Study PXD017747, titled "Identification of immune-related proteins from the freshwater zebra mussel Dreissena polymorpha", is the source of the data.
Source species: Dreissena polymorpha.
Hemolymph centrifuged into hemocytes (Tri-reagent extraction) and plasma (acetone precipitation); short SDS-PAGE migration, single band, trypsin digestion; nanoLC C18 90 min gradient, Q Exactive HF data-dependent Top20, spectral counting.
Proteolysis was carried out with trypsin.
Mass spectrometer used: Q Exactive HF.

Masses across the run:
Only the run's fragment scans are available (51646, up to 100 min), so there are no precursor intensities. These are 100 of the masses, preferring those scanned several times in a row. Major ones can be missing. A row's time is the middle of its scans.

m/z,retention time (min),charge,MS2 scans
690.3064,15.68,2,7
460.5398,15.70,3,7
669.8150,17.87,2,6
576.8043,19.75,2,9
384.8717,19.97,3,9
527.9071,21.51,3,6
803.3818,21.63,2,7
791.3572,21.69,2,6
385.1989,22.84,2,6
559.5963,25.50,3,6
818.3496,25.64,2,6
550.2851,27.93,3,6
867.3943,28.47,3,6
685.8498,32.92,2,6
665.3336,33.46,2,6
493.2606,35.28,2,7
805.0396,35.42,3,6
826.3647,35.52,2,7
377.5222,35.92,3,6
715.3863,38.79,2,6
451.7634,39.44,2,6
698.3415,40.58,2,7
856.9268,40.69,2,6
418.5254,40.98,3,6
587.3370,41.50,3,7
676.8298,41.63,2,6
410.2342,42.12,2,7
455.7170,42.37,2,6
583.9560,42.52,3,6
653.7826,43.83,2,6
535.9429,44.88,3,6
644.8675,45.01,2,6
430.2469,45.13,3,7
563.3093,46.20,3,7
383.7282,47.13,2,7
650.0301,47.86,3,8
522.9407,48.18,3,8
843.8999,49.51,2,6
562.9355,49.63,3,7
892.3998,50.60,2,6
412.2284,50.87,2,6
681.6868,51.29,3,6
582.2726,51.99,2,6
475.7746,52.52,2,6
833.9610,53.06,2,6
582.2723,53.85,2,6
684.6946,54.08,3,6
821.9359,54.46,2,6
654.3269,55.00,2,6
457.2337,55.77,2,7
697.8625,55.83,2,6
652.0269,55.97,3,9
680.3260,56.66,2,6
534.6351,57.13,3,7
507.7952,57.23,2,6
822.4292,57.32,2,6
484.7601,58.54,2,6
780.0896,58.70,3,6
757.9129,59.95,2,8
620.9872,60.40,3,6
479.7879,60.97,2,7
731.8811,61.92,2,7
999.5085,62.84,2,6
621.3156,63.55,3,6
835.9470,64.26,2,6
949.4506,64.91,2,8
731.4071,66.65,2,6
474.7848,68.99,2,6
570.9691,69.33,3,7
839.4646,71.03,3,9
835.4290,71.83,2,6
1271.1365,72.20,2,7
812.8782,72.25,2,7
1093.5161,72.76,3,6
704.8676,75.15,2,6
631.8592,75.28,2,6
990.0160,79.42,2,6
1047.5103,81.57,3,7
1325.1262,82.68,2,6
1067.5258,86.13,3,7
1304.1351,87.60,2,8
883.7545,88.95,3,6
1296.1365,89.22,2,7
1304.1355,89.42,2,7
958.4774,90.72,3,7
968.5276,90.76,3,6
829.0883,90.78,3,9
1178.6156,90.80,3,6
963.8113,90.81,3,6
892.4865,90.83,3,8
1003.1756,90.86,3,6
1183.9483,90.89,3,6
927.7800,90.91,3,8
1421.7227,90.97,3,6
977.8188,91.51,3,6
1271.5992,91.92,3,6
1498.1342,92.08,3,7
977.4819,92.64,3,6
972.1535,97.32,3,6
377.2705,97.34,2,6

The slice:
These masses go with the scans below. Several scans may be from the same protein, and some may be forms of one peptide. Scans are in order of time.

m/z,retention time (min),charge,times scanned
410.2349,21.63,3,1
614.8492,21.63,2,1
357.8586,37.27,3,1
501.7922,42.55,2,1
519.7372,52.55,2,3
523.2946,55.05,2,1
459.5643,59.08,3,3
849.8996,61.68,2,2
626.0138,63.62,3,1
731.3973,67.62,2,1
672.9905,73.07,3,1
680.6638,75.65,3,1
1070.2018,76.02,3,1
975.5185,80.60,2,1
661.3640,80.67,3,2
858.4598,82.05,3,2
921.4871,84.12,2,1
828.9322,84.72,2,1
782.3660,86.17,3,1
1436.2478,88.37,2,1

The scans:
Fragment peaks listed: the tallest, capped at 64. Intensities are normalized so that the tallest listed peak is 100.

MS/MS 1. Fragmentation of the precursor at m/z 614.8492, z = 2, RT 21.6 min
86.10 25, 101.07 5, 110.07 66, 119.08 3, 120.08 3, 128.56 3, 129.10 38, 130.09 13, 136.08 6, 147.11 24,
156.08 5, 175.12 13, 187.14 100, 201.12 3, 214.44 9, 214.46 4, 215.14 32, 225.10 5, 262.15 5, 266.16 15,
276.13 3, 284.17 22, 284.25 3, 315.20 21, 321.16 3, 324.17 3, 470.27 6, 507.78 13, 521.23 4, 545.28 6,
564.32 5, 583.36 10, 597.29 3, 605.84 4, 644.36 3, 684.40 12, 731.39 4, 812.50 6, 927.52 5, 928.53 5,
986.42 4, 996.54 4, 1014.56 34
Proposed sequence: TLSDKTLSVHK
ID confidence: 0.99
What each peak is:
86.10 25 "immonium L/I", 101.07 5 "?", 110.07 66 "immonium H", 119.08 3 "?", 120.08 3 "?", 128.56 3 "?", 129.10 38 "y1-H2O+", 130.09 13 "y1-NH3+", 136.08 6 "?", 147.11 24 "y1+",
156.08 5 "?", 175.12 13 "?", 187.14 100 "a2+", 201.12 3 "internal LS", 214.44 9 "?", 214.46 4 "?", 215.14 32 "b2+", 225.10 5 "?", 262.15 5 "?", 266.16 15 "y2-H2O+",
276.13 3 "?", 284.17 22 "y2+", 284.25 3 "?", 315.20 21 "?", 321.16 3 "?", 324.17 3 "internal SVH", 470.27 6 "y4+", 507.78 13 "y9++", 521.23 4 "?", 545.28 6 "b5+",
564.32 5 "y10++", 583.36 10 "y5+", 597.29 3 "?", 605.84 4 "p-H2O++", 644.36 3 "?", 684.40 12 "y6+", 731.39 4 "?", 812.50 6 "y7+", 927.52 5 "y8+", 928.53 5 "?",
986.42 4 "?", 996.54 4 "y9-H2O+", 1014.56 34 "y9+"

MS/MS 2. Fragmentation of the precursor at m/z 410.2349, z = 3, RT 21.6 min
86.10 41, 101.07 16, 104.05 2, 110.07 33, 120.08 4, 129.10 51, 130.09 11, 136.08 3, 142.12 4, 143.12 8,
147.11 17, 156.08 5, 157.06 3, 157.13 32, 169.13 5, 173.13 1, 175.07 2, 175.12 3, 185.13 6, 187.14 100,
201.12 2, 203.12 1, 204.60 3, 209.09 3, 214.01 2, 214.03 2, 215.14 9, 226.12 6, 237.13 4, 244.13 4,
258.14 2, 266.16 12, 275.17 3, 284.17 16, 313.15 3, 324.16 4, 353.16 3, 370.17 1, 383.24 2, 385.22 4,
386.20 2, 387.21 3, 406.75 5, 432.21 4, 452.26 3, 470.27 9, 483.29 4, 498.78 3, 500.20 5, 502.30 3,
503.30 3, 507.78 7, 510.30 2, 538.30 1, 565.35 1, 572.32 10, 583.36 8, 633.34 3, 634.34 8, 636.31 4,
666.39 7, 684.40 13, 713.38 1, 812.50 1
The same neutral mass as scan 1, at another charge and at about the same time. Recurring here: that scan's b2+, y1+, y2+, y4+, y5+, y6+, y7+ and y9++.
Proposed sequence: TLSDKTLSVHK
ID confidence: 0.99
What each peak is:
86.10 41 "immonium L/I", 101.07 16 "?", 104.05 2 "?", 110.07 33 "immonium H", 120.08 4 "?", 129.10 51 "y1-H2O+", 130.09 11 "y1-NH3+", 136.08 3 "?", 142.12 4 "?", 143.12 8 "?",
147.11 17 "y1+", 156.08 5 "?", 157.06 3 "?", 157.13 32 "?", 169.13 5 "?", 173.13 1 "internal LS-CO", 175.07 2 "?", 175.12 3 "?", 185.13 6 "?", 187.14 100 "a2+",
201.12 2 "internal LS", 203.12 1 "?", 204.60 3 "?", 209.09 3 "?", 214.01 2 "?", 214.03 2 "?", 215.14 9 "b2+", 226.12 6 "?", 237.13 4 "internal VH", 244.13 4 "internal DK",
258.14 2 "?", 266.16 12 "y2-H2O+", 275.17 3 "?", 284.17 16 "y2+", 313.15 3 "?", 324.16 4 "internal SVH", 353.16 3 "?", 370.17 1 "?", 383.24 2 "y3+", 385.22 4 "?",
386.20 2 "?", 387.21 3 "?", 406.75 5 "y7++", 432.21 4 "internal SDKT", 452.26 3 "y4-H2O+", 470.27 9 "y4+", 483.29 4 "?", 498.78 3 "y9-H2O++", 500.20 5 "?", 502.30 3 "?",
503.30 3 "?", 507.78 7 "y9++", 510.30 2 "?", 538.30 1 "?", 565.35 1 "y5-H2O+", 572.32 10 "?", 583.36 8 "y5+", 633.34 3 "?", 634.34 8 "?", 636.31 4 "?",
666.39 7 "y6-H2O+", 684.40 13 "y6+", 713.38 1 "?", 812.50 1 "y7+"

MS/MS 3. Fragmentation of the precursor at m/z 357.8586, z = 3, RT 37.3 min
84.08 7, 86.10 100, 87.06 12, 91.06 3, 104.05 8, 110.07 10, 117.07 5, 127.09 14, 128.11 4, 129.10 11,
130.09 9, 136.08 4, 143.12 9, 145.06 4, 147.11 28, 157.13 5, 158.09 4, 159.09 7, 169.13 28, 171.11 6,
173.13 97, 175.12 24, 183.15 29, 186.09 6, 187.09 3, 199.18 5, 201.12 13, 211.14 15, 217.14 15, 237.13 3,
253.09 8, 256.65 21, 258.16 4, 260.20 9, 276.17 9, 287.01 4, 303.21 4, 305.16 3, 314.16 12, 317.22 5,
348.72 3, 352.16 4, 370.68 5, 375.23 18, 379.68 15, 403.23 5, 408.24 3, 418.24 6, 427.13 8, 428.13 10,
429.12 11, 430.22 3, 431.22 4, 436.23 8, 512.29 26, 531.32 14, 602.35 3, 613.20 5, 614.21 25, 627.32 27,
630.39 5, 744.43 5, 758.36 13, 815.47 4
Proposed sequence: SLLMDHVTR
ID confidence: 0.99
What each peak is:
84.08 7 "?", 86.10 100 "immonium L/I", 87.06 12 "?", 91.06 3 "?", 104.05 8 "immonium M", 110.07 10 "immonium H", 117.07 5 "?", 127.09 14 "?", 128.11 4 "?", 129.10 11 "?",
130.09 9 "?", 136.08 4 "?", 143.12 9 "?", 145.06 4 "?", 147.11 28 "?", 157.13 5 "?", 158.09 4 "y1-NH3+", 159.09 7 "?", 169.13 28 "?", 171.11 6 "?",
173.13 97 "a2+", 175.12 24 "y1+", 183.15 29 "?", 186.09 6 "?", 187.09 3 "?", 199.18 5 "?", 201.12 13 "b2+", 211.14 15 "?", 217.14 15 "?", 237.13 3 "internal HV",
253.09 8 "internal DH", 256.65 21 "y4++", 258.16 4 "y2-H2O+", 260.20 9 "?", 276.17 9 "y2+", 287.01 4 "?", 303.21 4 "?", 305.16 3 "y5-H2O++", 314.16 12 "y5++", 317.22 5 "?",
348.72 3 "?", 352.16 4 "internal DHV", 370.68 5 "y6-H2O++", 375.23 18 "y3+", 379.68 15 "y6++", 403.23 5 "?", 408.24 3 "?", 418.24 6 "?", 427.13 8 "?", 428.13 10 "?",
429.12 11 "?", 430.22 3 "?", 431.22 4 "?", 436.23 8 "y7++", 512.29 26 "y4+", 531.32 14 "?", 602.35 3 "?", 613.20 5 "?", 614.21 25 "?", 627.32 27 "y5+",
630.39 5 "?", 744.43 5 "?", 758.36 13 "y6+", 815.47 4 "?"

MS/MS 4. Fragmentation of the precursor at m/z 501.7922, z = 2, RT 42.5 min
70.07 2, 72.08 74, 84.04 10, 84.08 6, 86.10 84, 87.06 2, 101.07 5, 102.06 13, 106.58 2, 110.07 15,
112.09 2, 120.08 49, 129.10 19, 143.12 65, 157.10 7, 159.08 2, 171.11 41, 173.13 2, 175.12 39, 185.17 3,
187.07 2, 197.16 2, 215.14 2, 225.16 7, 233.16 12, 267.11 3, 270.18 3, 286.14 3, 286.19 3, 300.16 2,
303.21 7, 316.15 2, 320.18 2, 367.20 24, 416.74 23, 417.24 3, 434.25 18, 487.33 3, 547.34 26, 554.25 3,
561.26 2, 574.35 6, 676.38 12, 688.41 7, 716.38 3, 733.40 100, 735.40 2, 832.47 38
Proposed sequence: GLVGEIMKR
ID confidence: 0.99
What each peak is:
70.07 2 "?", 72.08 74 "immonium V", 84.04 10 "immonium E-H2O", 84.08 6 "immonium K-NH3", 86.10 84 "immonium L/I", 87.06 2 "?", 101.07 5 "?", 102.06 13 "immonium E", 106.58 2 "?", 110.07 15 "?",
112.09 2 "immonium R-NH3", 120.08 49 "?", 129.10 19 "internal VG-CO", 143.12 65 "a2+", 157.10 7 "internal VG", 159.08 2 "internal GE-CO", 171.11 41 "b2+", 173.13 2 "?", 175.12 39 "y1+", 185.17 3 "?",
187.07 2 "internal GE", 197.16 2 "?", 215.14 2 "?", 225.16 7 "?", 233.16 12 "?", 267.11 3 "?", 270.18 3 "b3+", 286.14 3 "internal VGE", 286.19 3 "y2-NH3+", 300.16 2 "internal GEI",
303.21 7 "y2+", 316.15 2 "?", 320.18 2 "?", 367.20 24 "y6++", 416.74 23 "y7++", 417.24 3 "?", 434.25 18 "y3+", 487.33 3 "?", 547.34 26 "y4+", 554.25 3 "?",
561.26 2 "?", 574.35 6 "?", 676.38 12 "y5+", 688.41 7 "?", 716.38 3 "y6-NH3+", 733.40 100 "y6+", 735.40 2 "?", 832.47 38 "y7+"

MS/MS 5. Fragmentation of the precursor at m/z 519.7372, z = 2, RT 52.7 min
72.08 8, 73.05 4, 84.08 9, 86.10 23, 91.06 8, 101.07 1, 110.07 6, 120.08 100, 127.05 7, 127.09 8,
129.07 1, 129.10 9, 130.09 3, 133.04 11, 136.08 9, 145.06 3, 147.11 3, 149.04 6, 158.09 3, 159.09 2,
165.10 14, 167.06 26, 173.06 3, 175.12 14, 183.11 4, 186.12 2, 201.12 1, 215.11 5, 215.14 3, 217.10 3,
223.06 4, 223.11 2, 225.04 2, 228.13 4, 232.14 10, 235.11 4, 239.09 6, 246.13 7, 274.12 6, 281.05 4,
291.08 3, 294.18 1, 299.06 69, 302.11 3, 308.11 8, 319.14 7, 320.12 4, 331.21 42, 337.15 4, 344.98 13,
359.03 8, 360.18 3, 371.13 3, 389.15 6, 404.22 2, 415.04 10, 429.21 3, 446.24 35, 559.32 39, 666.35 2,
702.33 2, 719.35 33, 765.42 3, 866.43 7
Proposed sequence: GDFC(cam)IDVGR
ID confidence: 0.99
What each peak is:
72.08 8 "immonium V", 73.05 4 "?", 84.08 9 "?", 86.10 23 "immonium L/I", 91.06 8 "?", 101.07 1 "?", 110.07 6 "?", 120.08 100 "immonium F", 127.05 7 "?", 127.09 8 "?",
129.07 1 "?", 129.10 9 "?", 130.09 3 "?", 133.04 11 "immonium C(cam)", 136.08 9 "?", 145.06 3 "a2+", 147.11 3 "?", 149.04 6 "?", 158.09 3 "y1-NH3+", 159.09 2 "?",
165.10 14 "?", 167.06 26 "?", 173.06 3 "b2+", 175.12 14 "y1+", 183.11 4 "?", 186.12 2 "?", 201.12 1 "?", 215.11 5 "y2-NH3+", 215.14 3 "?", 217.10 3 "?",
223.06 4 "?", 223.11 2 "?", 225.04 2 "?", 228.13 4 "?", 232.14 10 "y2+", 235.11 4 "?", 239.09 6 "?", 246.13 7 "?", 274.12 6 "?", 281.05 4 "?",
291.08 3 "?", 294.18 1 "?", 299.06 69 "?", 302.11 3 "b3-H2O+", 308.11 8 "internal FC(cam)", 319.14 7 "?", 320.12 4 "b3+", 331.21 42 "y3+", 337.15 4 "?", 344.98 13 "?",
359.03 8 "?", 360.18 3 "y6++", 371.13 3 "?", 389.15 6 "internal C(cam)ID", 404.22 2 "?", 415.04 10 "?", 429.21 3 "y4-NH3+", 446.24 35 "y4+", 559.32 39 "y5+", 666.35 2 "?",
702.33 2 "y6-NH3+", 719.35 33 "y6+", 765.42 3 "?", 866.43 7 "y7+"

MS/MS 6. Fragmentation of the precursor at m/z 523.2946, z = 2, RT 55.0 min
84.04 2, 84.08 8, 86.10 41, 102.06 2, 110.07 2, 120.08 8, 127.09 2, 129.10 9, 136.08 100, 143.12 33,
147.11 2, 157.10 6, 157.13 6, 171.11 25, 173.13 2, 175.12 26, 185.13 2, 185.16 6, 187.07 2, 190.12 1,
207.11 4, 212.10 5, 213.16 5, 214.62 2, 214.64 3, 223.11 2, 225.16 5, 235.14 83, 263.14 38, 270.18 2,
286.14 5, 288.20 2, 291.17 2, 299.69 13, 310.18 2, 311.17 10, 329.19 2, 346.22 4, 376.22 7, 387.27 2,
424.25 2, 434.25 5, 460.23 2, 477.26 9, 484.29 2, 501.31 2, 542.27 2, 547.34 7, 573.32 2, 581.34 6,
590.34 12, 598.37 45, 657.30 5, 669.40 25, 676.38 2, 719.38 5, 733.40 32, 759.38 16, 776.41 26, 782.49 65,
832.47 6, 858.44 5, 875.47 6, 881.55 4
Against scan 4, the neutral mass is about 43.00 Da heavier. Recurring here: that scan's b2+, b3+ and y1+. Shifted by that mass: scan 4's y2+ to 346.22, y3+ to 477.26, y4+ to 590.34, y5+ to 719.38, y6+ to 776.41.
Proposed sequence: GLVGEIMK(carb)R
ID confidence: 0.90
What each peak is:
84.04 2 "immonium E-H2O", 84.08 8 "?", 86.10 41 "immonium L/I", 102.06 2 "immonium E", 110.07 2 "?", 120.08 8 "?", 127.09 2 "?", 129.10 9 "?", 136.08 100 "?", 143.12 33 "a2+",
147.11 2 "?", 157.10 6 "?", 157.13 6 "?", 171.11 25 "b2+", 173.13 2 "?", 175.12 26 "y1+", 185.13 2 "?", 185.16 6 "?", 187.07 2 "?", 190.12 1 "?",
207.11 4 "?", 212.10 5 "?", 213.16 5 "?", 214.62 2 "?", 214.64 3 "?", 223.11 2 "?", 225.16 5 "?", 235.14 83 "?", 263.14 38 "?", 270.18 2 "b3+",
286.14 5 "internal VGE", 288.20 2 "?", 291.17 2 "?", 299.69 13 "?", 310.18 2 "?", 311.17 10 "?", 329.19 2 "?", 346.22 4 "y2+", 376.22 7 "?", 387.27 2 "?",
424.25 2 "?", 434.25 5 "?", 460.23 2 "y3-NH3+", 477.26 9 "y3+", 484.29 2 "?", 501.31 2 "?", 542.27 2 "?", 547.34 7 "?", 573.32 2 "y4-NH3+", 581.34 6 "?",
590.34 12 "y4+", 598.37 45 "?", 657.30 5 "?", 669.40 25 "?", 676.38 2 "?", 719.38 5 "y5+", 733.40 32 "?", 759.38 16 "y6-NH3+", 776.41 26 "y6+", 782.49 65 "?",
832.47 6 "?", 858.44 5 "?", 875.47 6 "y7+", 881.55 4 "?"

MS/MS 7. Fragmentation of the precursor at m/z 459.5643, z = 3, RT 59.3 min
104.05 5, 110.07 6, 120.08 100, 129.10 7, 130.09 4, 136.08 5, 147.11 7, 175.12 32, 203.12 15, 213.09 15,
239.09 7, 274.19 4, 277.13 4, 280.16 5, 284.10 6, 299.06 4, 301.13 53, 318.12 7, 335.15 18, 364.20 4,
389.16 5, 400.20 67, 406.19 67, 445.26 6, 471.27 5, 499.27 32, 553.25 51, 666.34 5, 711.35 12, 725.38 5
Proposed sequence: YHVVPDLFAC(cam)R
ID confidence: 0.99
What each peak is:
104.05 5 "?", 110.07 6 "immonium H", 120.08 100 "immonium F", 129.10 7 "?", 130.09 4 "?", 136.08 5 "immonium Y", 147.11 7 "?", 175.12 32 "y1+", 203.12 15 "?", 213.09 15 "internal PD",
239.09 7 "?", 274.19 4 "?", 277.13 4 "y4++", 280.16 5 "?", 284.10 6 "?", 299.06 4 "?", 301.13 53 "b2+", 318.12 7 "y2-NH3+", 335.15 18 "y2+", 364.20 4 "?",
389.16 5 "y3-NH3+", 400.20 67 "b3+", 406.19 67 "y3+", 445.26 6 "?", 471.27 5 "a4+", 499.27 32 "b4+", 553.25 51 "y4+", 666.34 5 "y5+", 711.35 12 "b6+", 725.38 5 "?"

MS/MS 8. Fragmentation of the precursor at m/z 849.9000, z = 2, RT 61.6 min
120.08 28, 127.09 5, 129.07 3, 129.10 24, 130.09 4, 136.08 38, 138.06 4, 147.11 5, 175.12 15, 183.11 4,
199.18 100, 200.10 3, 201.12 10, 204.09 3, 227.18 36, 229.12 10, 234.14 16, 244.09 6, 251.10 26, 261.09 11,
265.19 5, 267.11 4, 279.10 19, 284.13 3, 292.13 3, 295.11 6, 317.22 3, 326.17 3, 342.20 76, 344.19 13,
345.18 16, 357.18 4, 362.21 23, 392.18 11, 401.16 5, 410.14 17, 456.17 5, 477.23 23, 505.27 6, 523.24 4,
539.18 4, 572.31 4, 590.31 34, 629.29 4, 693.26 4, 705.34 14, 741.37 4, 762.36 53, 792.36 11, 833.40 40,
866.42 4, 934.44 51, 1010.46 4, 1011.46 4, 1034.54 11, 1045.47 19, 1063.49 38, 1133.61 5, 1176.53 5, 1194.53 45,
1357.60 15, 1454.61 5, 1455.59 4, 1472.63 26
Proposed sequence: LIDYMETAGDIDQSK
ID confidence: 0.99
What each peak is:
120.08 28 "?", 127.09 5 "?", 129.07 3 "internal AG", 129.10 24 "y1-H2O+", 130.09 4 "y1-NH3+", 136.08 38 "immonium Y", 138.06 4 "?", 147.11 5 "y1+", 175.12 15 "?", 183.11 4 "?",
199.18 100 "a2+", 200.10 3 "?", 201.12 10 "internal ID-CO", 204.09 3 "?", 227.18 36 "b2+", 229.12 10 "internal ID", 234.14 16 "y2+", 244.09 6 "internal DQ", 251.10 26 "internal DY-CO", 261.09 11 "internal ME",
265.19 5 "?", 267.11 4 "internal YM-CO", 279.10 19 "internal DY", 284.13 3 "?", 292.13 3 "?", 295.11 6 "internal YM", 317.22 3 "?", 326.17 3 "?", 342.20 76 "b3+", 344.19 13 "y3-H2O+",
345.18 16 "y3-NH3+", 357.18 4 "internal IDQ", 362.21 23 "y3+", 392.18 11 "internal IDY", 401.16 5 "?", 410.14 17 "internal DYM", 456.17 5 "?", 477.23 23 "y4+", 505.27 6 "b4+", 523.24 4 "y10-H2O++",
539.18 4 "internal DYME", 572.31 4 "y5-H2O+", 590.31 34 "y5+", 629.29 4 "?", 693.26 4 "?", 705.34 14 "y6+", 741.37 4 "?", 762.36 53 "y7+", 792.36 11 "?", 833.40 40 "y8+",
866.42 4 "?", 934.44 51 "y9+", 1010.46 4 "?", 1011.46 4 "?", 1034.54 11 "?", 1045.47 19 "y10-H2O+", 1063.49 38 "y10+", 1133.61 5 "?", 1176.53 5 "y11-H2O+", 1194.53 45 "y11+",
1357.60 15 "y12+", 1454.61 5 "y13-H2O+", 1455.59 4 "y13-NH3+", 1472.63 26 "y13+"

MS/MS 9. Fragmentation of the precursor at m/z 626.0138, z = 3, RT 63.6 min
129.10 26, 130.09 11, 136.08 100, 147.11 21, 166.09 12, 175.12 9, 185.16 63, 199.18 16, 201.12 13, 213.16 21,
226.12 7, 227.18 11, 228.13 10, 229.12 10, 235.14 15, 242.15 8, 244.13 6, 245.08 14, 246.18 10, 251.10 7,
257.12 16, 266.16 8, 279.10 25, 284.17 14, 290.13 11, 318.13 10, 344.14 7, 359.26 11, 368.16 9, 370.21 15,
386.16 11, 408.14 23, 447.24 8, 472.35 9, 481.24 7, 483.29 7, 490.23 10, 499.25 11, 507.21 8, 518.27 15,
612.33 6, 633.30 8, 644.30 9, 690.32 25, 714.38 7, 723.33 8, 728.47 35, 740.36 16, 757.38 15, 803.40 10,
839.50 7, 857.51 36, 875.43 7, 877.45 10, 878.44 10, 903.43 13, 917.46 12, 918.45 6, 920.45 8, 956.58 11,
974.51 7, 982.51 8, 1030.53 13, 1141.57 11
Proposed sequence: DKDNK(carb)LYVEGAQIIVK
ID confidence: 0.80
Not ruled out: DK(carb)DNKLYVEGAQIIVK [0.05]
The doubt is over which residue is modified.
What each peak is (first sequence):
129.10 26 "y1-H2O+", 130.09 11 "y1-NH3+", 136.08 100 "immonium Y", 147.11 21 "y1+", 166.09 12 "?", 175.12 9 "?", 185.16 63 "?", 199.18 16 "?", 201.12 13 "?", 213.16 21 "?",
226.12 7 "b2-H2O+", 227.18 11 "?", 228.13 10 "?", 229.12 10 "?", 235.14 15 "?", 242.15 8 "?", 244.13 6 "b2+", 245.08 14 "?", 246.18 10 "y2+", 251.10 7 "?",
257.12 16 "internal GAQ", 266.16 8 "?", 279.10 25 "?", 284.17 14 "?", 290.13 11 "?", 318.13 10 "?", 344.14 7 "?", 359.26 11 "y3+", 368.16 9 "?", 370.21 15 "internal GAQI",
386.16 11 "internal EGAQ", 408.14 23 "?", 447.24 8 "?", 472.35 9 "y4+", 481.24 7 "?", 483.29 7 "?", 490.23 10 "?", 499.25 11 "?", 507.21 8 "?", 518.27 15 "?",
612.33 6 "?", 633.30 8 "?", 644.30 9 "b5+", 690.32 25 "?", 714.38 7 "?", 723.33 8 "?", 728.47 35 "y7+", 740.36 16 "b6-NH3+", 757.38 15 "b6+", 803.40 10 "?",
839.50 7 "y8-H2O+", 857.51 36 "y8+", 875.43 7 "?", 877.45 10 "?", 878.44 10 "?", 903.43 13 "b7-NH3+", 917.46 12 "?", 918.45 6 "?", 920.45 8 "b7+", 956.58 11 "y9+",
974.51 7 "?", 982.51 8 "?", 1030.53 13 "?", 1141.57 11 "?"

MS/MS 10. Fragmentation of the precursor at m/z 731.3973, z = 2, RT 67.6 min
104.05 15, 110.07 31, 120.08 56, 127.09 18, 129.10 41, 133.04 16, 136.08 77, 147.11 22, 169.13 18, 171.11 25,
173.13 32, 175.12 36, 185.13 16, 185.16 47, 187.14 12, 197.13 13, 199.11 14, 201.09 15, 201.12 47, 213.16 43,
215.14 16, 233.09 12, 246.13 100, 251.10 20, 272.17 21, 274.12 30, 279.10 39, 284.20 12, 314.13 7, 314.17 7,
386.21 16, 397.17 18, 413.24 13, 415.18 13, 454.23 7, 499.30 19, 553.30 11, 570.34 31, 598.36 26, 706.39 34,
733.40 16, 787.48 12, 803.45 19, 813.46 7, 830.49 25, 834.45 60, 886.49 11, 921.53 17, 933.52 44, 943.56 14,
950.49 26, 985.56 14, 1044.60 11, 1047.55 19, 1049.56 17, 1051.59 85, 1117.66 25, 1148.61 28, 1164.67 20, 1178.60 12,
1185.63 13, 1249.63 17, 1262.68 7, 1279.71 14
Proposed sequence: VLAEVM(ox)SDVELLK
ID confidence: 0.99
What each peak is:
104.05 15 "immonium M", 110.07 31 "?", 120.08 56 "?", 127.09 18 "?", 129.10 41 "y1-H2O+", 133.04 16 "?", 136.08 77 "?", 147.11 22 "y1+", 169.13 18 "?", 171.11 25 "?",
173.13 32 "?", 175.12 36 "?", 185.13 16 "?", 185.16 47 "a2+", 187.14 12 "?", 197.13 13 "?", 199.11 14 "?", 201.09 15 "?", 201.12 47 "?", 213.16 43 "b2+",
215.14 16 "?", 233.09 12 "?", 246.13 100 "?", 251.10 20 "?", 272.17 21 "?", 274.12 30 "?", 279.10 39 "?", 284.20 12 "b3+", 314.13 7 "?", 314.17 7 "?",
386.21 16 "?", 397.17 18 "?", 413.24 13 "b4+", 415.18 13 "?", 454.23 7 "?", 499.30 19 "?", 553.30 11 "?", 570.34 31 "?", 598.36 26 "?", 706.39 34 "?",
733.40 16 "?", 787.48 12 "?", 803.45 19 "y7+", 813.46 7 "?", 830.49 25 "?", 834.45 60 "?", 886.49 11 "y8-CH4SO+", 921.53 17 "?", 933.52 44 "?", 943.56 14 "?",
950.49 26 "y8+", 985.56 14 "y9-CH4SO+", 1044.60 11 "?", 1047.55 19 "?", 1049.56 17 "y9+", 1051.59 85 "?", 1117.66 25 "?", 1148.61 28 "?", 1164.67 20 "?", 1178.60 12 "y10+",
1185.63 13 "y11-CH4SO+", 1249.63 17 "y11+", 1262.68 7 "?", 1279.71 14 "?"
Apparently also in the isolation window: SILTNVTYPNLAR (2+), giving y1+ 175.12, b2+ 201.12, y5+ 570.34, y6+ 733.40, y7+ 834.45, y8+ 933.52, y9+ 1047.55, y10+ 1148.61

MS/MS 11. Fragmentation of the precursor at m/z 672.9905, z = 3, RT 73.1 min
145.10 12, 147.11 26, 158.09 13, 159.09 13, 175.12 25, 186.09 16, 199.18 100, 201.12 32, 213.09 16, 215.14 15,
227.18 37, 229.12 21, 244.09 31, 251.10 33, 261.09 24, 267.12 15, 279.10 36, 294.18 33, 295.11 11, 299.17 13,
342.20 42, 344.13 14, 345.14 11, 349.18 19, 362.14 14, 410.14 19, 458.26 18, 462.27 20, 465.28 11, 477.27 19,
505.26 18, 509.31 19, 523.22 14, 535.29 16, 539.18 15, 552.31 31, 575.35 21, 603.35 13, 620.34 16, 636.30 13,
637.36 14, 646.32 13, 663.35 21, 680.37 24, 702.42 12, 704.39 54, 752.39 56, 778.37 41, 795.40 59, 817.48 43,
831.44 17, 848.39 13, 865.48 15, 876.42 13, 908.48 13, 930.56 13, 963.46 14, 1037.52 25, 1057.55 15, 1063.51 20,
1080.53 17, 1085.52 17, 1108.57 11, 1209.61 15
Against scan 8, this peptide measures about 318.16 Da heavier. Shared peaks include that scan's b2+, b3+, b4+ and y1+. Moved by the same mass: that scan's y2+ to 552.31 (y4+ here), y3+ to 680.37 (y5+ here), y4+ to 795.40 (y6+ here), y5+ to 908.48 (y7+ here), y7+ to 1080.53 (y9+ here).
Proposed sequence: LIDYMETAGDIDQSK(carb)FK
ID confidence: 0.90
What each peak is:
145.10 12 "?", 147.11 26 "y1+", 158.09 13 "?", 159.09 13 "?", 175.12 25 "?", 186.09 16 "?", 199.18 100 "a2+", 201.12 32 "?", 213.09 16 "?", 215.14 15 "?",
227.18 37 "b2+", 229.12 21 "?", 244.09 31 "internal AGD", 251.10 33 "?", 261.09 24 "?", 267.12 15 "?", 279.10 36 "?", 294.18 33 "y2+", 295.11 11 "?", 299.17 13 "?",
342.20 42 "b3+", 344.13 14 "internal MET-H2O", 345.14 11 "internal TAGD", 349.18 19 "?", 362.14 14 "internal MET", 410.14 19 "internal DYM", 458.26 18 "?", 462.27 20 "?", 465.28 11 "y3+", 477.27 19 "a4+",
505.26 18 "b4+", 509.31 19 "?", 523.22 14 "internal IDYM", 535.29 16 "y4-NH3+", 539.18 15 "internal DYME", 552.31 31 "y4+", 575.35 21 "?", 603.35 13 "?", 620.34 16 "?", 636.30 13 "b5+",
637.36 14 "?", 646.32 13 "?", 663.35 21 "y5-NH3+", 680.37 24 "y5+", 702.42 12 "?", 704.39 54 "?", 752.39 56 "?", 778.37 41 "y6-NH3+", 795.40 59 "y6+", 817.48 43 "?",
831.44 17 "?", 848.39 13 "b7-H2O+", 865.48 15 "?", 876.42 13 "?", 908.48 13 "y7+", 930.56 13 "?", 963.46 14 "?", 1037.52 25 "?", 1057.55 15 "?", 1063.51 20 "y9-NH3+",
1080.53 17 "y9+", 1085.52 17 "?", 1108.57 11 "?", 1209.61 15 "?"

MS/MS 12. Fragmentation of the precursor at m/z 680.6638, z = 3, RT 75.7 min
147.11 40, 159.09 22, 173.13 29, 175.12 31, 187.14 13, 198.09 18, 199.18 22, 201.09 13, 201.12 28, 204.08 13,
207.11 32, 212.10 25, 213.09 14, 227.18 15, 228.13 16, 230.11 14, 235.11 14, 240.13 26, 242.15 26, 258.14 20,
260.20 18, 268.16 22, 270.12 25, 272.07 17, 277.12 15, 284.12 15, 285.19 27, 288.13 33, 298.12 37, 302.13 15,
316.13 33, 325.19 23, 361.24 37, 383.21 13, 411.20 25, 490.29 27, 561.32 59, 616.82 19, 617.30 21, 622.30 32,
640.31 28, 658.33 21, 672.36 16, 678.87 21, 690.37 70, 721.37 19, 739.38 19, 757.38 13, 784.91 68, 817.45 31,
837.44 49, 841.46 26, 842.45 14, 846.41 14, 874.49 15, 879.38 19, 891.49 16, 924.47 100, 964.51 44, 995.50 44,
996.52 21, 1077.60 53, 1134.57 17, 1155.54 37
Proposed sequence: EWLQTVQC(cam)ASFEAETIK
ID confidence: 0.99
What each peak is:
147.11 40 "y1+", 159.09 22 "immonium W", 173.13 29 "internal TV-CO", 175.12 31 "?", 187.14 13 "?", 198.09 18 "?", 199.18 22 "?", 201.09 13 "internal EA", 201.12 28 "internal TV", 204.08 13 "?",
207.11 32 "internal SF-CO", 212.10 25 "internal QT-H2O", 213.09 14 "?", 227.18 15 "?", 228.13 16 "internal VQ", 230.11 14 "internal QT", 235.11 14 "internal SF", 240.13 26 "?", 242.15 26 "internal LQ", 258.14 20 "?",
260.20 18 "y2+", 268.16 22 "?", 270.12 25 "?", 272.07 17 "?", 277.12 15 "internal FE", 284.12 15 "internal AET-H2O", 285.19 27 "?", 288.13 33 "a2+", 298.12 37 "b2-H2O+", 302.13 15 "internal AET",
316.13 33 "b2+", 325.19 23 "?", 361.24 37 "y3+", 383.21 13 "?", 411.20 25 "b3-H2O+", 490.29 27 "y4+", 561.32 59 "y5+", 616.82 19 "?", 617.30 21 "?", 622.30 32 "?",
640.31 28 "b5-H2O+", 658.33 21 "b5+", 672.36 16 "y6-H2O+", 678.87 21 "?", 690.37 70 "y6+", 721.37 19 "?", 739.38 19 "b6-H2O+", 757.38 13 "b6+", 784.91 68 "?", 817.45 31 "?",
837.44 49 "y7+", 841.46 26 "?", 842.45 14 "?", 846.41 14 "?", 874.49 15 "?", 879.38 19 "?", 891.49 16 "?", 924.47 100 "y8+", 964.51 44 "?", 995.50 44 "y9+",
996.52 21 "?", 1077.60 53 "?", 1134.57 17 "?", 1155.54 37 "y10+"

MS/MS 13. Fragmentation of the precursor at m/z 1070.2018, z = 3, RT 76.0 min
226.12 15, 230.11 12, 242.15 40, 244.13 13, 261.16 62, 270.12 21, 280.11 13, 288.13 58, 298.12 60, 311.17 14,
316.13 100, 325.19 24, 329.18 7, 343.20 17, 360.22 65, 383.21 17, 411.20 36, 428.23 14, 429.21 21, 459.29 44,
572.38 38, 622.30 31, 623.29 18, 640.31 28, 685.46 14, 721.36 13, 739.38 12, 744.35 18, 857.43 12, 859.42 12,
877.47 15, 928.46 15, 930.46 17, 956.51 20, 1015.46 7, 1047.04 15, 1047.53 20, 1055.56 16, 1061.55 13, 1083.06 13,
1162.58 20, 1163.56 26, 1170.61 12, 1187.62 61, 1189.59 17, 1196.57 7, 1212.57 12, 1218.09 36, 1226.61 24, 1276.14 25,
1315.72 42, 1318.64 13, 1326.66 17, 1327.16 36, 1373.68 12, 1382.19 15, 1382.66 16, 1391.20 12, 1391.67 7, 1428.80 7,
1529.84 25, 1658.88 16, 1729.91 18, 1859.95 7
Compared with scan 12, the neutral mass is about 1168.61 Da heavier. Shared peaks include scan 12's b2+. Moved by the same mass: scan 12's y1+ to 1315.72 (y12+ here), y2+ to 1428.80 (y13+ here), y3+ to 1529.84 (y14+ here), y4+ to 1658.88 (y15+ here).
Proposed sequence: EWLQTVQC(cam)ASFEAETIKGC(cam)NGNILVVNK
ID confidence: 0.99
What each peak is:
226.12 15 "?", 230.11 12 "internal QT", 242.15 40 "internal LQ", 244.13 13 "y2-NH3+", 261.16 62 "y2+", 270.12 21 "?", 280.11 13 "?", 288.13 58 "a2+", 298.12 60 "b2-H2O+", 311.17 14 "internal QTV-H2O",
316.13 100 "b2+", 325.19 24 "?", 329.18 7 "internal QTV", 343.20 17 "y3-NH3+", 360.22 65 "y3+", 383.21 17 "?", 411.20 36 "b3-H2O+", 428.23 14 "internal WLQ", 429.21 21 "b3+", 459.29 44 "y4+",
572.38 38 "y5+", 622.30 31 "?", 623.29 18 "?", 640.31 28 "b5-H2O+", 685.46 14 "y6+", 721.36 13 "?", 739.38 12 "b6-H2O+", 744.35 18 "?", 857.43 12 "?", 859.42 12 "?",
877.47 15 "?", 928.46 15 "?", 930.46 17 "?", 956.51 20 "?", 1015.46 7 "?", 1047.04 15 "y19++", 1047.53 20 "?", 1055.56 16 "?", 1061.55 13 "?", 1083.06 13 "?",
1162.58 20 "y21++", 1163.56 26 "?", 1170.61 12 "?", 1187.62 61 "y11+", 1189.59 17 "?", 1196.57 7 "?", 1212.57 12 "?", 1218.09 36 "y22-NH3++", 1226.61 24 "y22++", 1276.14 25 "y23++",
1315.72 42 "y12+", 1318.64 13 "?", 1326.66 17 "y24++", 1327.16 36 "y24++ 13C", 1373.68 12 "?", 1382.19 15 "y25-NH3++", 1382.66 16 "?", 1391.20 12 "?", 1391.67 7 "?", 1428.80 7 "y13+",
1529.84 25 "y14+", 1658.88 16 "y15+", 1729.91 18 "?", 1859.95 7 "?"

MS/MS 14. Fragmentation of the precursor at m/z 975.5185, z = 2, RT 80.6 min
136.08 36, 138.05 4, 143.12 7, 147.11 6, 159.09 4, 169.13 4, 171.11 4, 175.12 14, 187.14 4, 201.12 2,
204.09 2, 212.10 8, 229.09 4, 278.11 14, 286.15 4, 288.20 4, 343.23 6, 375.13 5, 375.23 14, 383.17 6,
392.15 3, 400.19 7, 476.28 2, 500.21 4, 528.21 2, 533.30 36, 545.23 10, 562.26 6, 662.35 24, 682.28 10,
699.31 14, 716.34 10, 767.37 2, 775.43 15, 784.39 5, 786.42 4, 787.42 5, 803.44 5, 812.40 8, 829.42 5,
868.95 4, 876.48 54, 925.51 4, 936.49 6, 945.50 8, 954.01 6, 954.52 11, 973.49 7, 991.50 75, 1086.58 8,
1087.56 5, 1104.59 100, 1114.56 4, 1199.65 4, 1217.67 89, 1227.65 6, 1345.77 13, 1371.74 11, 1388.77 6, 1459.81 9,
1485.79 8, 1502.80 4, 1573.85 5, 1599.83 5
Proposed sequence: unidentified

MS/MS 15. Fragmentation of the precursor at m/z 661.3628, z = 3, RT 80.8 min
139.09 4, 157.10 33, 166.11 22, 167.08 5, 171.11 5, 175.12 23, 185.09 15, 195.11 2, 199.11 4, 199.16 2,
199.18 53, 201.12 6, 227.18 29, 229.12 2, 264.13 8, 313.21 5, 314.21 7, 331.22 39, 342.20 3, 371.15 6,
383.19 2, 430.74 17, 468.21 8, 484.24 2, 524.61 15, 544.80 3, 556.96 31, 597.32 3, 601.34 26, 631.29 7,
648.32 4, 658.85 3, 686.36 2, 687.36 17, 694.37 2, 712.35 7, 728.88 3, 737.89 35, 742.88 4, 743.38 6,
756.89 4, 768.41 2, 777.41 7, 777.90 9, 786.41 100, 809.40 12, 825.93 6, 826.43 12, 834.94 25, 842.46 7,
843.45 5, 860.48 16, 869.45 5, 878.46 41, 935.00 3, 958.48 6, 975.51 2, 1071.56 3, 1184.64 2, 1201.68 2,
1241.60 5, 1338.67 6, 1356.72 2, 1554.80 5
Proposed sequence: LLSPPTGDLLDVLAMDRR
ID confidence: 0.99
What each peak is:
139.09 4 "?", 157.10 33 "internal SP-CO", 166.11 22 "y2++", 167.08 5 "internal SP-H2O", 171.11 5 "internal PT-CO", 175.12 23 "y1+", 185.09 15 "internal SP", 195.11 2 "internal PP", 199.11 4 "internal PT", 199.16 2 "?",
199.18 53 "a2+", 201.12 6 "internal LS", 227.18 29 "b2+", 229.12 2 "internal DL", 264.13 8 "?", 313.21 5 "y2-H2O+", 314.21 7 "b3+", 331.22 39 "y2+", 342.20 3 "internal DLL", 371.15 6 "internal PTGD",
383.19 2 "internal SPPT", 430.74 17 "y7++", 468.21 8 "internal PPTGD", 484.24 2 "internal PTGDL", 524.61 15 "?", 544.80 3 "y9++", 556.96 31 "y15+++", 597.32 3 "?", 601.34 26 "y10++", 631.29 7 "y5-NH3+",
648.32 4 "y5+", 658.85 3 "y11++", 686.36 2 "?", 687.36 17 "y12++", 694.37 2 "?", 712.35 7 "?", 728.88 3 "y13-H2O++", 737.89 35 "y13++", 742.88 4 "?", 743.38 6 "?",
756.89 4 "?", 768.41 2 "?", 777.41 7 "y14-H2O++", 777.90 9 "y14-NH3++", 786.41 100 "y14++", 809.40 12 "?", 825.93 6 "y15-H2O++", 826.43 12 "y15-NH3++", 834.94 25 "y15++", 842.46 7 "y7-H2O+",
843.45 5 "y7-NH3+", 860.48 16 "y7+", 869.45 5 "y16-H2O++", 878.46 41 "y16++", 935.00 3 "y17++", 958.48 6 "y8-NH3+", 975.51 2 "y8+", 1071.56 3 "y9-NH3+", 1184.64 2 "y10-NH3+", 1201.68 2 "?",
1241.60 5 "?", 1338.67 6 "?", 1356.72 2 "?", 1554.80 5 "y14-NH3+"

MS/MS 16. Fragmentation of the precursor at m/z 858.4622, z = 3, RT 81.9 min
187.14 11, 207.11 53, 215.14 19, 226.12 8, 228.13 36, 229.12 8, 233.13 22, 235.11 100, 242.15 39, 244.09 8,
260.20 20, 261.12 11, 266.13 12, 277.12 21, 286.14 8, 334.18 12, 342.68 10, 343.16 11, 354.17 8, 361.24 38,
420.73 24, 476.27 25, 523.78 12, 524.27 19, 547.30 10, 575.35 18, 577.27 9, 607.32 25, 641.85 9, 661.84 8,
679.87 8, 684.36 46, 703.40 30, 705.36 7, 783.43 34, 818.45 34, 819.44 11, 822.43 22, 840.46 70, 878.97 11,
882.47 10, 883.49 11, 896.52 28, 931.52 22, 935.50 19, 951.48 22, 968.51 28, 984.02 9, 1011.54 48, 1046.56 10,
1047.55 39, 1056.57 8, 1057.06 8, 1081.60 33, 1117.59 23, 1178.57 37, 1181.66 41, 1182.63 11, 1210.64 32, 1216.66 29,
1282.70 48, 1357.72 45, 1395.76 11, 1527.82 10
Proposed sequence: LQVEHPITEMITGIDIVHQMLR
ID confidence: 0.99
What each peak is:
187.14 11 "?", 207.11 53 "?", 215.14 19 "?", 226.12 8 "?", 228.13 36 "?", 229.12 8 "?", 233.13 22 "?", 235.11 100 "?", 242.15 39 "b2+", 244.09 8 "?",
260.20 20 "?", 261.12 11 "?", 266.13 12 "?", 277.12 21 "?", 286.14 8 "internal GID", 334.18 12 "y5-NH3++", 342.68 10 "y5++", 343.16 11 "?", 354.17 8 "?", 361.24 38 "?",
420.73 24 "?", 476.27 25 "?", 523.78 12 "?", 524.27 19 "b9++", 547.30 10 "y4+", 575.35 18 "?", 577.27 9 "?", 607.32 25 "b5+", 641.85 9 "y11++", 661.84 8 "?",
679.87 8 "?", 684.36 46 "y5+", 703.40 30 "?", 705.36 7 "?", 783.43 34 "y6+", 818.45 34 "?", 819.44 11 "y14-H2O++", 822.43 22 "?", 840.46 70 "?", 878.97 11 "y15++",
882.47 10 "?", 883.49 11 "?", 896.52 28 "y7+", 931.52 22 "?", 935.50 19 "y16++", 951.48 22 "?", 968.51 28 "?", 984.02 9 "y17++", 1011.54 48 "y8+", 1046.56 10 "?",
1047.55 39 "b9+", 1056.57 8 "?", 1057.06 8 "?", 1081.60 33 "?", 1117.59 23 "?", 1178.57 37 "b10+", 1181.66 41 "y10+", 1182.63 11 "?", 1210.64 32 "?", 1216.66 29 "?",
1282.70 48 "y11+", 1357.72 45 "?", 1395.76 11 "y12+", 1527.82 10 "?"

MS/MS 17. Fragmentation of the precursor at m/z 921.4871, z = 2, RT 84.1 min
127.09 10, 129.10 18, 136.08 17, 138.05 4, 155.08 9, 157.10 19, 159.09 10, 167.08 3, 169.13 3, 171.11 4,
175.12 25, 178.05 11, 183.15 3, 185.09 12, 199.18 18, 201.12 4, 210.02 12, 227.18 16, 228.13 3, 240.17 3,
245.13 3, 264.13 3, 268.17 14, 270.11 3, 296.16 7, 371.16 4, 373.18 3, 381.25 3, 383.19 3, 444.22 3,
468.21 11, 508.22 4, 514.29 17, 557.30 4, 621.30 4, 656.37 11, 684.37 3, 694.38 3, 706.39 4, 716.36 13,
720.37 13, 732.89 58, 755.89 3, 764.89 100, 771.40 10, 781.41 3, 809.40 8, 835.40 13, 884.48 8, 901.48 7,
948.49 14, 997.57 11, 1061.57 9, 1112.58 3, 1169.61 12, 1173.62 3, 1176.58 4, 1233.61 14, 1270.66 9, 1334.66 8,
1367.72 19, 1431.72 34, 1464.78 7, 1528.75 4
Against scan 15, this peptide measures about 140.11 Da lighter. Shared peaks include that scan's b2+ and y1+. Shifted by that mass, divided by the ion's charge: that scan's y5+ to 508.22 (y4+ here), y7+ to 720.37 (y6+ here), y8+ to 835.40 (y7+ here), y14++ to 716.36 (y13++ here), y15++ to 764.89 (y14++ here).
Proposed sequence: LLSPPTGDLLDVLAM(ox)DR
ID confidence: 0.99
What each peak is:
127.09 10 "?", 129.10 18 "?", 136.08 17 "?", 138.05 4 "?", 155.08 9 "?", 157.10 19 "internal SP-CO", 159.09 10 "?", 167.08 3 "internal SP-H2O", 169.13 3 "?", 171.11 4 "?",
175.12 25 "y1+", 178.05 11 "?", 183.15 3 "?", 185.09 12 "internal SP", 199.18 18 "a2+", 201.12 4 "internal LS", 210.02 12 "?", 227.18 16 "b2+", 228.13 3 "?", 240.17 3 "?",
245.13 3 "?", 264.13 3 "?", 268.17 14 "?", 270.11 3 "?", 296.16 7 "internal PPT", 371.16 4 "internal PTGD", 373.18 3 "y3-CH4SO+", 381.25 3 "?", 383.19 3 "internal SPPT", 444.22 3 "y4-CH4SO+",
468.21 11 "internal PPTGD", 508.22 4 "y4+", 514.29 17 "?", 557.30 4 "?", 621.30 4 "y5+", 656.37 11 "y6-CH4SO+", 684.37 3 "y13-CH4SO++", 694.38 3 "?", 706.39 4 "?", 716.36 13 "y13++",
720.37 13 "y6+", 732.89 58 "y14-CH4SO++", 755.89 3 "y14-H2O++", 764.89 100 "y14++", 771.40 10 "y7-CH4SO+", 781.41 3 "b8+", 809.40 8 "?", 835.40 13 "y7+", 884.48 8 "y8-CH4SO+", 901.48 7 "?",
948.49 14 "y8+", 997.57 11 "y9-CH4SO+", 1061.57 9 "y9+", 1112.58 3 "?", 1169.61 12 "y11-CH4SO+", 1173.62 3 "?", 1176.58 4 "y10+", 1233.61 14 "y11+", 1270.66 9 "y12-CH4SO+", 1334.66 8 "y12+",
1367.72 19 "y13-CH4SO+", 1431.72 34 "y13+", 1464.78 7 "y14-CH4SO+", 1528.75 4 "y14+"

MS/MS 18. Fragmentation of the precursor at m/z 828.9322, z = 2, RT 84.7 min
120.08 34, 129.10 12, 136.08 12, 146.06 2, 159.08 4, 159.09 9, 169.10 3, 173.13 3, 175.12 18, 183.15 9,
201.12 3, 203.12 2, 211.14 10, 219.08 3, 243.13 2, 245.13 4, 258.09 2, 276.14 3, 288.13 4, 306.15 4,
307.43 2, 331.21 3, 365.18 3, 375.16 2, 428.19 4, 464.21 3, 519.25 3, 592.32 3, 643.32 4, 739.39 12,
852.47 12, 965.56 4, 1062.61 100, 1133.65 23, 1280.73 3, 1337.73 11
Proposed sequence: MSTGFAPIIFNFGVR
ID confidence: 0.99
What each peak is:
120.08 34 "immonium F", 129.10 12 "?", 136.08 12 "?", 146.06 2 "?", 159.08 4 "internal TG", 159.09 9 "?", 169.10 3 "internal AP", 173.13 3 "?", 175.12 18 "y1+", 183.15 9 "internal PI-CO",
201.12 3 "?", 203.12 2 "?", 211.14 10 "internal PI", 219.08 3 "b2+", 243.13 2 "?", 245.13 4 "?", 258.09 2 "?", 276.14 3 "internal GFA", 288.13 4 "internal TGF-H2O", 306.15 4 "internal TGF",
307.43 2 "?", 331.21 3 "y3+", 365.18 3 "?", 375.16 2 "?", 428.19 4 "?", 464.21 3 "?", 519.25 3 "?", 592.32 3 "y5+", 643.32 4 "?", 739.39 12 "y6+",
852.47 12 "y7+", 965.56 4 "y8+", 1062.61 100 "y9+", 1133.65 23 "y10+", 1280.73 3 "y11+", 1337.73 11 "y12+"

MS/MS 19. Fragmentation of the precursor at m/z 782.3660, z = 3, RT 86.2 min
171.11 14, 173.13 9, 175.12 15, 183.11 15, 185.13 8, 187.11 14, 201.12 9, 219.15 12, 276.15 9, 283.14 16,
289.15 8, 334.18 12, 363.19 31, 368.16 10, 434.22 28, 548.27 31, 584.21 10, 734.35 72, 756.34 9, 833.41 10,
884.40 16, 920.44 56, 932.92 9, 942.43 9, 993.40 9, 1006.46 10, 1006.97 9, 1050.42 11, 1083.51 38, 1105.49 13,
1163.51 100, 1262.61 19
Proposed sequence: LGYFVNAFNDVYSVWNASEK, carrying a sodium ion in place of a proton (+21.982 Da) at an undetermined site
ID confidence: 0.90
What each peak is:
171.11 14 "b2+", 173.13 9 "?", 175.12 15 "?", 183.11 15 "?", 185.13 8 "?", 187.11 14 "internal SV", 201.12 9 "?", 219.15 12 "?", 276.15 9 "y2+", 283.14 16 "?",
289.15 8 "?", 334.18 12 "b3+", 363.19 31 "y3+", 368.16 10 "internal GYF", 434.22 28 "y4+", 548.27 31 "y5+", 584.21 10 "?", 734.35 72 "y6+", 756.34 9 "?", 833.41 10 "y7+",
884.40 16 "?", 920.44 56 "y8+", 932.92 9 "y16++", 942.43 9 "?", 993.40 9 "?", 1006.46 10 "y17++", 1006.97 9 "?", 1050.42 11 "?", 1083.51 38 "y9+", 1105.49 13 "?",
1163.51 100 "b10+", 1262.61 19 "?"

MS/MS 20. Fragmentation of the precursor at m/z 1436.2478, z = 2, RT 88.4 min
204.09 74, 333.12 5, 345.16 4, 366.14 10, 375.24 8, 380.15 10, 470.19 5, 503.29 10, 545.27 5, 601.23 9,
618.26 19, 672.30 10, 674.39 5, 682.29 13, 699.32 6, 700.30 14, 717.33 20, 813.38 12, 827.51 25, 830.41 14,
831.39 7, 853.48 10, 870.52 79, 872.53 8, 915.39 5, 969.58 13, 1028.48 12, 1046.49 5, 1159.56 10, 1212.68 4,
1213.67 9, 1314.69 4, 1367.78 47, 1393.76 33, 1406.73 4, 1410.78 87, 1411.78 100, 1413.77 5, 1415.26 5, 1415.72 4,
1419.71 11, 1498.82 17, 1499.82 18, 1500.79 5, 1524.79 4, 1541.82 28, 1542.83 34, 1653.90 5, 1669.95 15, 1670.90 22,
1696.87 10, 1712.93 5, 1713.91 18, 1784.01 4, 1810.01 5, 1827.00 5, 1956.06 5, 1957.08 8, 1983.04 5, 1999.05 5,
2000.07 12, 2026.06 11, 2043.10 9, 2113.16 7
Proposed sequence: no reliable match

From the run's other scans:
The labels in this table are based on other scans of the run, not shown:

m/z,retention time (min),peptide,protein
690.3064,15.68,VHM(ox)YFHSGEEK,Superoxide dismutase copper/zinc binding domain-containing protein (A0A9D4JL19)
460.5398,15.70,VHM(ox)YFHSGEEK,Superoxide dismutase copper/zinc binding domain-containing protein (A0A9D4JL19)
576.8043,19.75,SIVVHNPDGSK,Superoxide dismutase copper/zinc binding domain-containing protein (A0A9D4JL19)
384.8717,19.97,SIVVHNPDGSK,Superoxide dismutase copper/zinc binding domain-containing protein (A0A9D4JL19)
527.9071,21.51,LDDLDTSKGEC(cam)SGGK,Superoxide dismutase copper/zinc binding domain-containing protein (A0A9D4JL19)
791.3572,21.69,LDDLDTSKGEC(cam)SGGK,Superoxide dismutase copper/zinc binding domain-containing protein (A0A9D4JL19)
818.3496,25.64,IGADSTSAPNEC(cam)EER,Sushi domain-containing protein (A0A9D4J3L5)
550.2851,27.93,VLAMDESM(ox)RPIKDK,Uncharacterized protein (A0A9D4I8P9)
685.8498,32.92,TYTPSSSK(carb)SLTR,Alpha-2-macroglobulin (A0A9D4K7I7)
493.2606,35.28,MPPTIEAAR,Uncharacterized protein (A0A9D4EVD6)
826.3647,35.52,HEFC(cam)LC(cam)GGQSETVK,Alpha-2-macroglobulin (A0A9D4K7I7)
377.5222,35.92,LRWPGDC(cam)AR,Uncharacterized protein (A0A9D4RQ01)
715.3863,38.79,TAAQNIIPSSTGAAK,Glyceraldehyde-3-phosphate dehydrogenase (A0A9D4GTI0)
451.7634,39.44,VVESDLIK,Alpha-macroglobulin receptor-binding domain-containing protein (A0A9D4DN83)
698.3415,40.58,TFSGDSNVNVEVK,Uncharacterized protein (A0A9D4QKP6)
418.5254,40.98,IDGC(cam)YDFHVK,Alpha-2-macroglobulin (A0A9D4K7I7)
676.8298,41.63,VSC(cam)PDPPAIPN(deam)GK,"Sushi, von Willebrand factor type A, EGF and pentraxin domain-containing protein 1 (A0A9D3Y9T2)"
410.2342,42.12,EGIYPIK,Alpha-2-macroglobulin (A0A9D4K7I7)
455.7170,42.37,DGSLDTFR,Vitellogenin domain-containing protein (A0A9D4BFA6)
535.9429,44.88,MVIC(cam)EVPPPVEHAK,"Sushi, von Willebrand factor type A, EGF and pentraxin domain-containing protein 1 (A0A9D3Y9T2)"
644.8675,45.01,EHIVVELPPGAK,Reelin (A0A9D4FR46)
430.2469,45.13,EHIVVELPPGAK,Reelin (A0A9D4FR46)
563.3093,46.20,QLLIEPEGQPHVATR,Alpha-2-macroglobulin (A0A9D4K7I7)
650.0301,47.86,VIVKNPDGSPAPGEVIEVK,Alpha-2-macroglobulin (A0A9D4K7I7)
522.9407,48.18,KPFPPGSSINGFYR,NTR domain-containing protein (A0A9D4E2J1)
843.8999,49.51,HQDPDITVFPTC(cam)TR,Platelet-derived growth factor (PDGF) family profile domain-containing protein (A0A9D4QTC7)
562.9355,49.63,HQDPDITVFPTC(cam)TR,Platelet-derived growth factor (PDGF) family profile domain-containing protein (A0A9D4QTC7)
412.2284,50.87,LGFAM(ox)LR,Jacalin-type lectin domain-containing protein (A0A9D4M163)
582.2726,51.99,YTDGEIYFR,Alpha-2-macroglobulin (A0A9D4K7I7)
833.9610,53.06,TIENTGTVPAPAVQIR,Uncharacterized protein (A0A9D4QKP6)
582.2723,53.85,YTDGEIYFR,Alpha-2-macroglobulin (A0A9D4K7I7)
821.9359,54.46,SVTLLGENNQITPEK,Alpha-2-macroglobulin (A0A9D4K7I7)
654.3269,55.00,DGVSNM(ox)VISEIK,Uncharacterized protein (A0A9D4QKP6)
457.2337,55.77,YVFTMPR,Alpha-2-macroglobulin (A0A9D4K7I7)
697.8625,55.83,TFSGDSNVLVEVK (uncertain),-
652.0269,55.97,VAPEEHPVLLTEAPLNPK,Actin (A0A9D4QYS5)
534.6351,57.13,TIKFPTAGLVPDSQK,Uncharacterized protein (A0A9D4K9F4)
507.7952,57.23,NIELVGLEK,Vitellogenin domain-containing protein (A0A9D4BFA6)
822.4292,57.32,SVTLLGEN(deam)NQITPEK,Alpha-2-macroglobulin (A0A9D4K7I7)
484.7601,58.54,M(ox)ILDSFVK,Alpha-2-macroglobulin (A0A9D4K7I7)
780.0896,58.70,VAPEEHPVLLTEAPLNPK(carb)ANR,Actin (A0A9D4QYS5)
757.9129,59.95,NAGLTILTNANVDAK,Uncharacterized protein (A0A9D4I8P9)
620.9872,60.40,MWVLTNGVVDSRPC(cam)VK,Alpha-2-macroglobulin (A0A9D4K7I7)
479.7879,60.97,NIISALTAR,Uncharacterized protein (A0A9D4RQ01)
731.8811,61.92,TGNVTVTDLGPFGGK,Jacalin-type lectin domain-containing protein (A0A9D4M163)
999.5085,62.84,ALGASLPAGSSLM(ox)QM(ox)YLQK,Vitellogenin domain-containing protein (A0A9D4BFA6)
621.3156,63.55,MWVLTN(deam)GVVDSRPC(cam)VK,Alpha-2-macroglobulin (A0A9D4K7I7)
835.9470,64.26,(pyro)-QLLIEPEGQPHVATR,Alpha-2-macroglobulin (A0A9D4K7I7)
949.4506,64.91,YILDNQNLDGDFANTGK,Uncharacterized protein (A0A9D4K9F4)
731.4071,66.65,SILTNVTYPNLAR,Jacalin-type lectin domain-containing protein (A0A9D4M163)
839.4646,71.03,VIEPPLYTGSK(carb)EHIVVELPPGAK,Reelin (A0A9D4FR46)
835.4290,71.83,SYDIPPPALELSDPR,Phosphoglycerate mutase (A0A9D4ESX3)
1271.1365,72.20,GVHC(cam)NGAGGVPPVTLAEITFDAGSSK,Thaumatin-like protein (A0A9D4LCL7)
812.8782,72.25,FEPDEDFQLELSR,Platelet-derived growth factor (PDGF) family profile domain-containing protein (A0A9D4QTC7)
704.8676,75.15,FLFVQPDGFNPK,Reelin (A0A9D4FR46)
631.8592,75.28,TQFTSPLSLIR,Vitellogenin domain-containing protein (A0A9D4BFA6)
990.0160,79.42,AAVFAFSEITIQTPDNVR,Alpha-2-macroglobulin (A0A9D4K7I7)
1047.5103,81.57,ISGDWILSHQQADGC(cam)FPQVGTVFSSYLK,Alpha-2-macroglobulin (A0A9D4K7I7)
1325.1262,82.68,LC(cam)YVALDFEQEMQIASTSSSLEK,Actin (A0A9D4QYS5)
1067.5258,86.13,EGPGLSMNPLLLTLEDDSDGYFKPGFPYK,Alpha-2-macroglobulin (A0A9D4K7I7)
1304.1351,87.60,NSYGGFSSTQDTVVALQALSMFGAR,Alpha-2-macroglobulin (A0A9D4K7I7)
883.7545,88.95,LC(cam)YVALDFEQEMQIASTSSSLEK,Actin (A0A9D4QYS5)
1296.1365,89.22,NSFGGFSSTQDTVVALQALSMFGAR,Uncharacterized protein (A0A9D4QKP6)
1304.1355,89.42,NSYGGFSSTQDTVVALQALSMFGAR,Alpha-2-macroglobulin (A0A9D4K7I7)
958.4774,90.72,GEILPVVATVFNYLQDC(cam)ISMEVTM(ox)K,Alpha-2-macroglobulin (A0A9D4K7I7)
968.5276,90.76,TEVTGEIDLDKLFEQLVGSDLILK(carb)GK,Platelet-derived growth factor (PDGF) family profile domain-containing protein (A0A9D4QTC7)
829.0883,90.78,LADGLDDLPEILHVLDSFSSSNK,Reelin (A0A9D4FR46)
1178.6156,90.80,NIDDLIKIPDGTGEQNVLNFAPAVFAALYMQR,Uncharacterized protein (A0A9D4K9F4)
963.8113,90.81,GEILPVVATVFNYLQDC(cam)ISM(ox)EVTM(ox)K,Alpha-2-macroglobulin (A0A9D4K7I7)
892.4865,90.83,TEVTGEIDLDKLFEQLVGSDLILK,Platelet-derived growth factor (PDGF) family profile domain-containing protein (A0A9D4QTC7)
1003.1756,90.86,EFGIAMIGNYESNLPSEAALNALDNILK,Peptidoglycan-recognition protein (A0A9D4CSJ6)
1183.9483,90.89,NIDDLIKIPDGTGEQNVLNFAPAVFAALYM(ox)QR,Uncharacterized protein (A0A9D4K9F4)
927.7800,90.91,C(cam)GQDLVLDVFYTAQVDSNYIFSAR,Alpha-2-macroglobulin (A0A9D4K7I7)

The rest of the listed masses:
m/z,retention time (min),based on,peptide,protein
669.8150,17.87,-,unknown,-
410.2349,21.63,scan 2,TLSDKTLSVHK,FAS1 domain-containing protein (A0A9D3YET0)
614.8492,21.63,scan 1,TLSDKTLSVHK,FAS1 domain-containing protein (A0A9D3YET0)
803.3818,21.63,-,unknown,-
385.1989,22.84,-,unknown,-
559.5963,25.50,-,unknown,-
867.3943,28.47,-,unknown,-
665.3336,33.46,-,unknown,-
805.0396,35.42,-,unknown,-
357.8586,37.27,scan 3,SLLMDHVTR,FAS1 domain-containing protein (A0A9D3YET0)
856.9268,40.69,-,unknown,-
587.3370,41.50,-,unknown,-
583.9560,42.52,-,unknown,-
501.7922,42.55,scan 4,GLVGEIMKR,Nucleoside diphosphate kinase (A0A9D4KPC5)
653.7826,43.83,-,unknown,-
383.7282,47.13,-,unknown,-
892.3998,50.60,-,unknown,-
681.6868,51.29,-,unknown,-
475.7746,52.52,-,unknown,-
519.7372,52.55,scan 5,GDFC(cam)IDVGR,Nucleoside diphosphate kinase (A0A9D4KPC5)
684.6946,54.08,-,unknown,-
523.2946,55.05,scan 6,GLVGEIMK(carb)R,Nucleoside diphosphate kinase (A0A9D4KPC5)
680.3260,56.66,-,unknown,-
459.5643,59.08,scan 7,YHVVPDLFAC(cam)R,FAS1 domain-containing protein (A0A9D3YET0)
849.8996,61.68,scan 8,LIDYMETAGDIDQSK,Transcobalamin-like C-terminal domain-containing protein (A0A9D4KVD0)
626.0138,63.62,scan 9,DKDNK(carb)LYVEGAQIIVK (site uncertain),FAS1 domain-containing protein (A0A9D3YET0)
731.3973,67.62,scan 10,VLAEVM(ox)SDVELLK,FAS1 domain-containing protein (A0A9D3YET0)
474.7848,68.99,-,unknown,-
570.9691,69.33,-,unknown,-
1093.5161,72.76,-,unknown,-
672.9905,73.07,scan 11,LIDYMETAGDIDQSK(carb)FK,Transcobalamin-like C-terminal domain-containing protein (A0A9D4KVD0)
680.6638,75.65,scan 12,EWLQTVQC(cam)ASFEAETIK,FAS1 domain-containing protein (A0A9D3YET0)
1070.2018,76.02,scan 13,EWLQTVQC(cam)ASFEAETIKGC(cam)NGNILVVNK,FAS1 domain-containing protein (A0A9D3YET0)
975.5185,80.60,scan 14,unknown,-
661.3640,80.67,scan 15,LLSPPTGDLLDVLAMDRR,FAS1 domain-containing protein (A0A9D3YET0)
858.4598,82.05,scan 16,LQVEHPITEMITGIDIVHQMLR,"Propionyl-CoA carboxylase alpha chain, mitochondrial (A0A9D4JEA1)"
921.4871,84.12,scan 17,LLSPPTGDLLDVLAM(ox)DR,FAS1 domain-containing protein (A0A9D3YET0)
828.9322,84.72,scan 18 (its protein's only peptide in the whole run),MSTGFAPIIFNFGVR,Methyltransferase domain-containing protein (A0A9D4QN96) (rests on one peptide)
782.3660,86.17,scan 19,LGYFVNAFNDVYSVWNASEK + a sodium ion in place of a proton (+21.982 Da) (site open),Transcobalamin-like C-terminal domain-containing protein (A0A9D4KVD0)
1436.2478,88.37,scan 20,unknown,-
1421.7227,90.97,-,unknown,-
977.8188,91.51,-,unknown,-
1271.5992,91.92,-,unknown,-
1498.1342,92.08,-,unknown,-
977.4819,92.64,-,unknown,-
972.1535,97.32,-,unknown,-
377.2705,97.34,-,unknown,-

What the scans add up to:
- Scans 1, 2, 3, 7, 9, 10, 12, 13, 15 and 17: 9 peptides of FAS1 domain-containing protein (DPMN_084567, A0A9D3YET0). These scans cover residues 460-475, 547-559, 564-574, 603-648, 701-709 and 730-740 of its 794 residues.
- Scans 4, 5 and 6: 2 peptides of Nucleoside diphosphate kinase (DPMN_116739, A0A9D4KPC5). These scans cover residues 21-29 and 108-116 of its 154 residues.
- Scans 8, 11 and 19: 3 peptides of Transcobalamin-like C-terminal domain-containing protein (DPMN_089122, A0A9D4KVD0). These scans cover residues 61-77 and 86-105 of its 139 residues.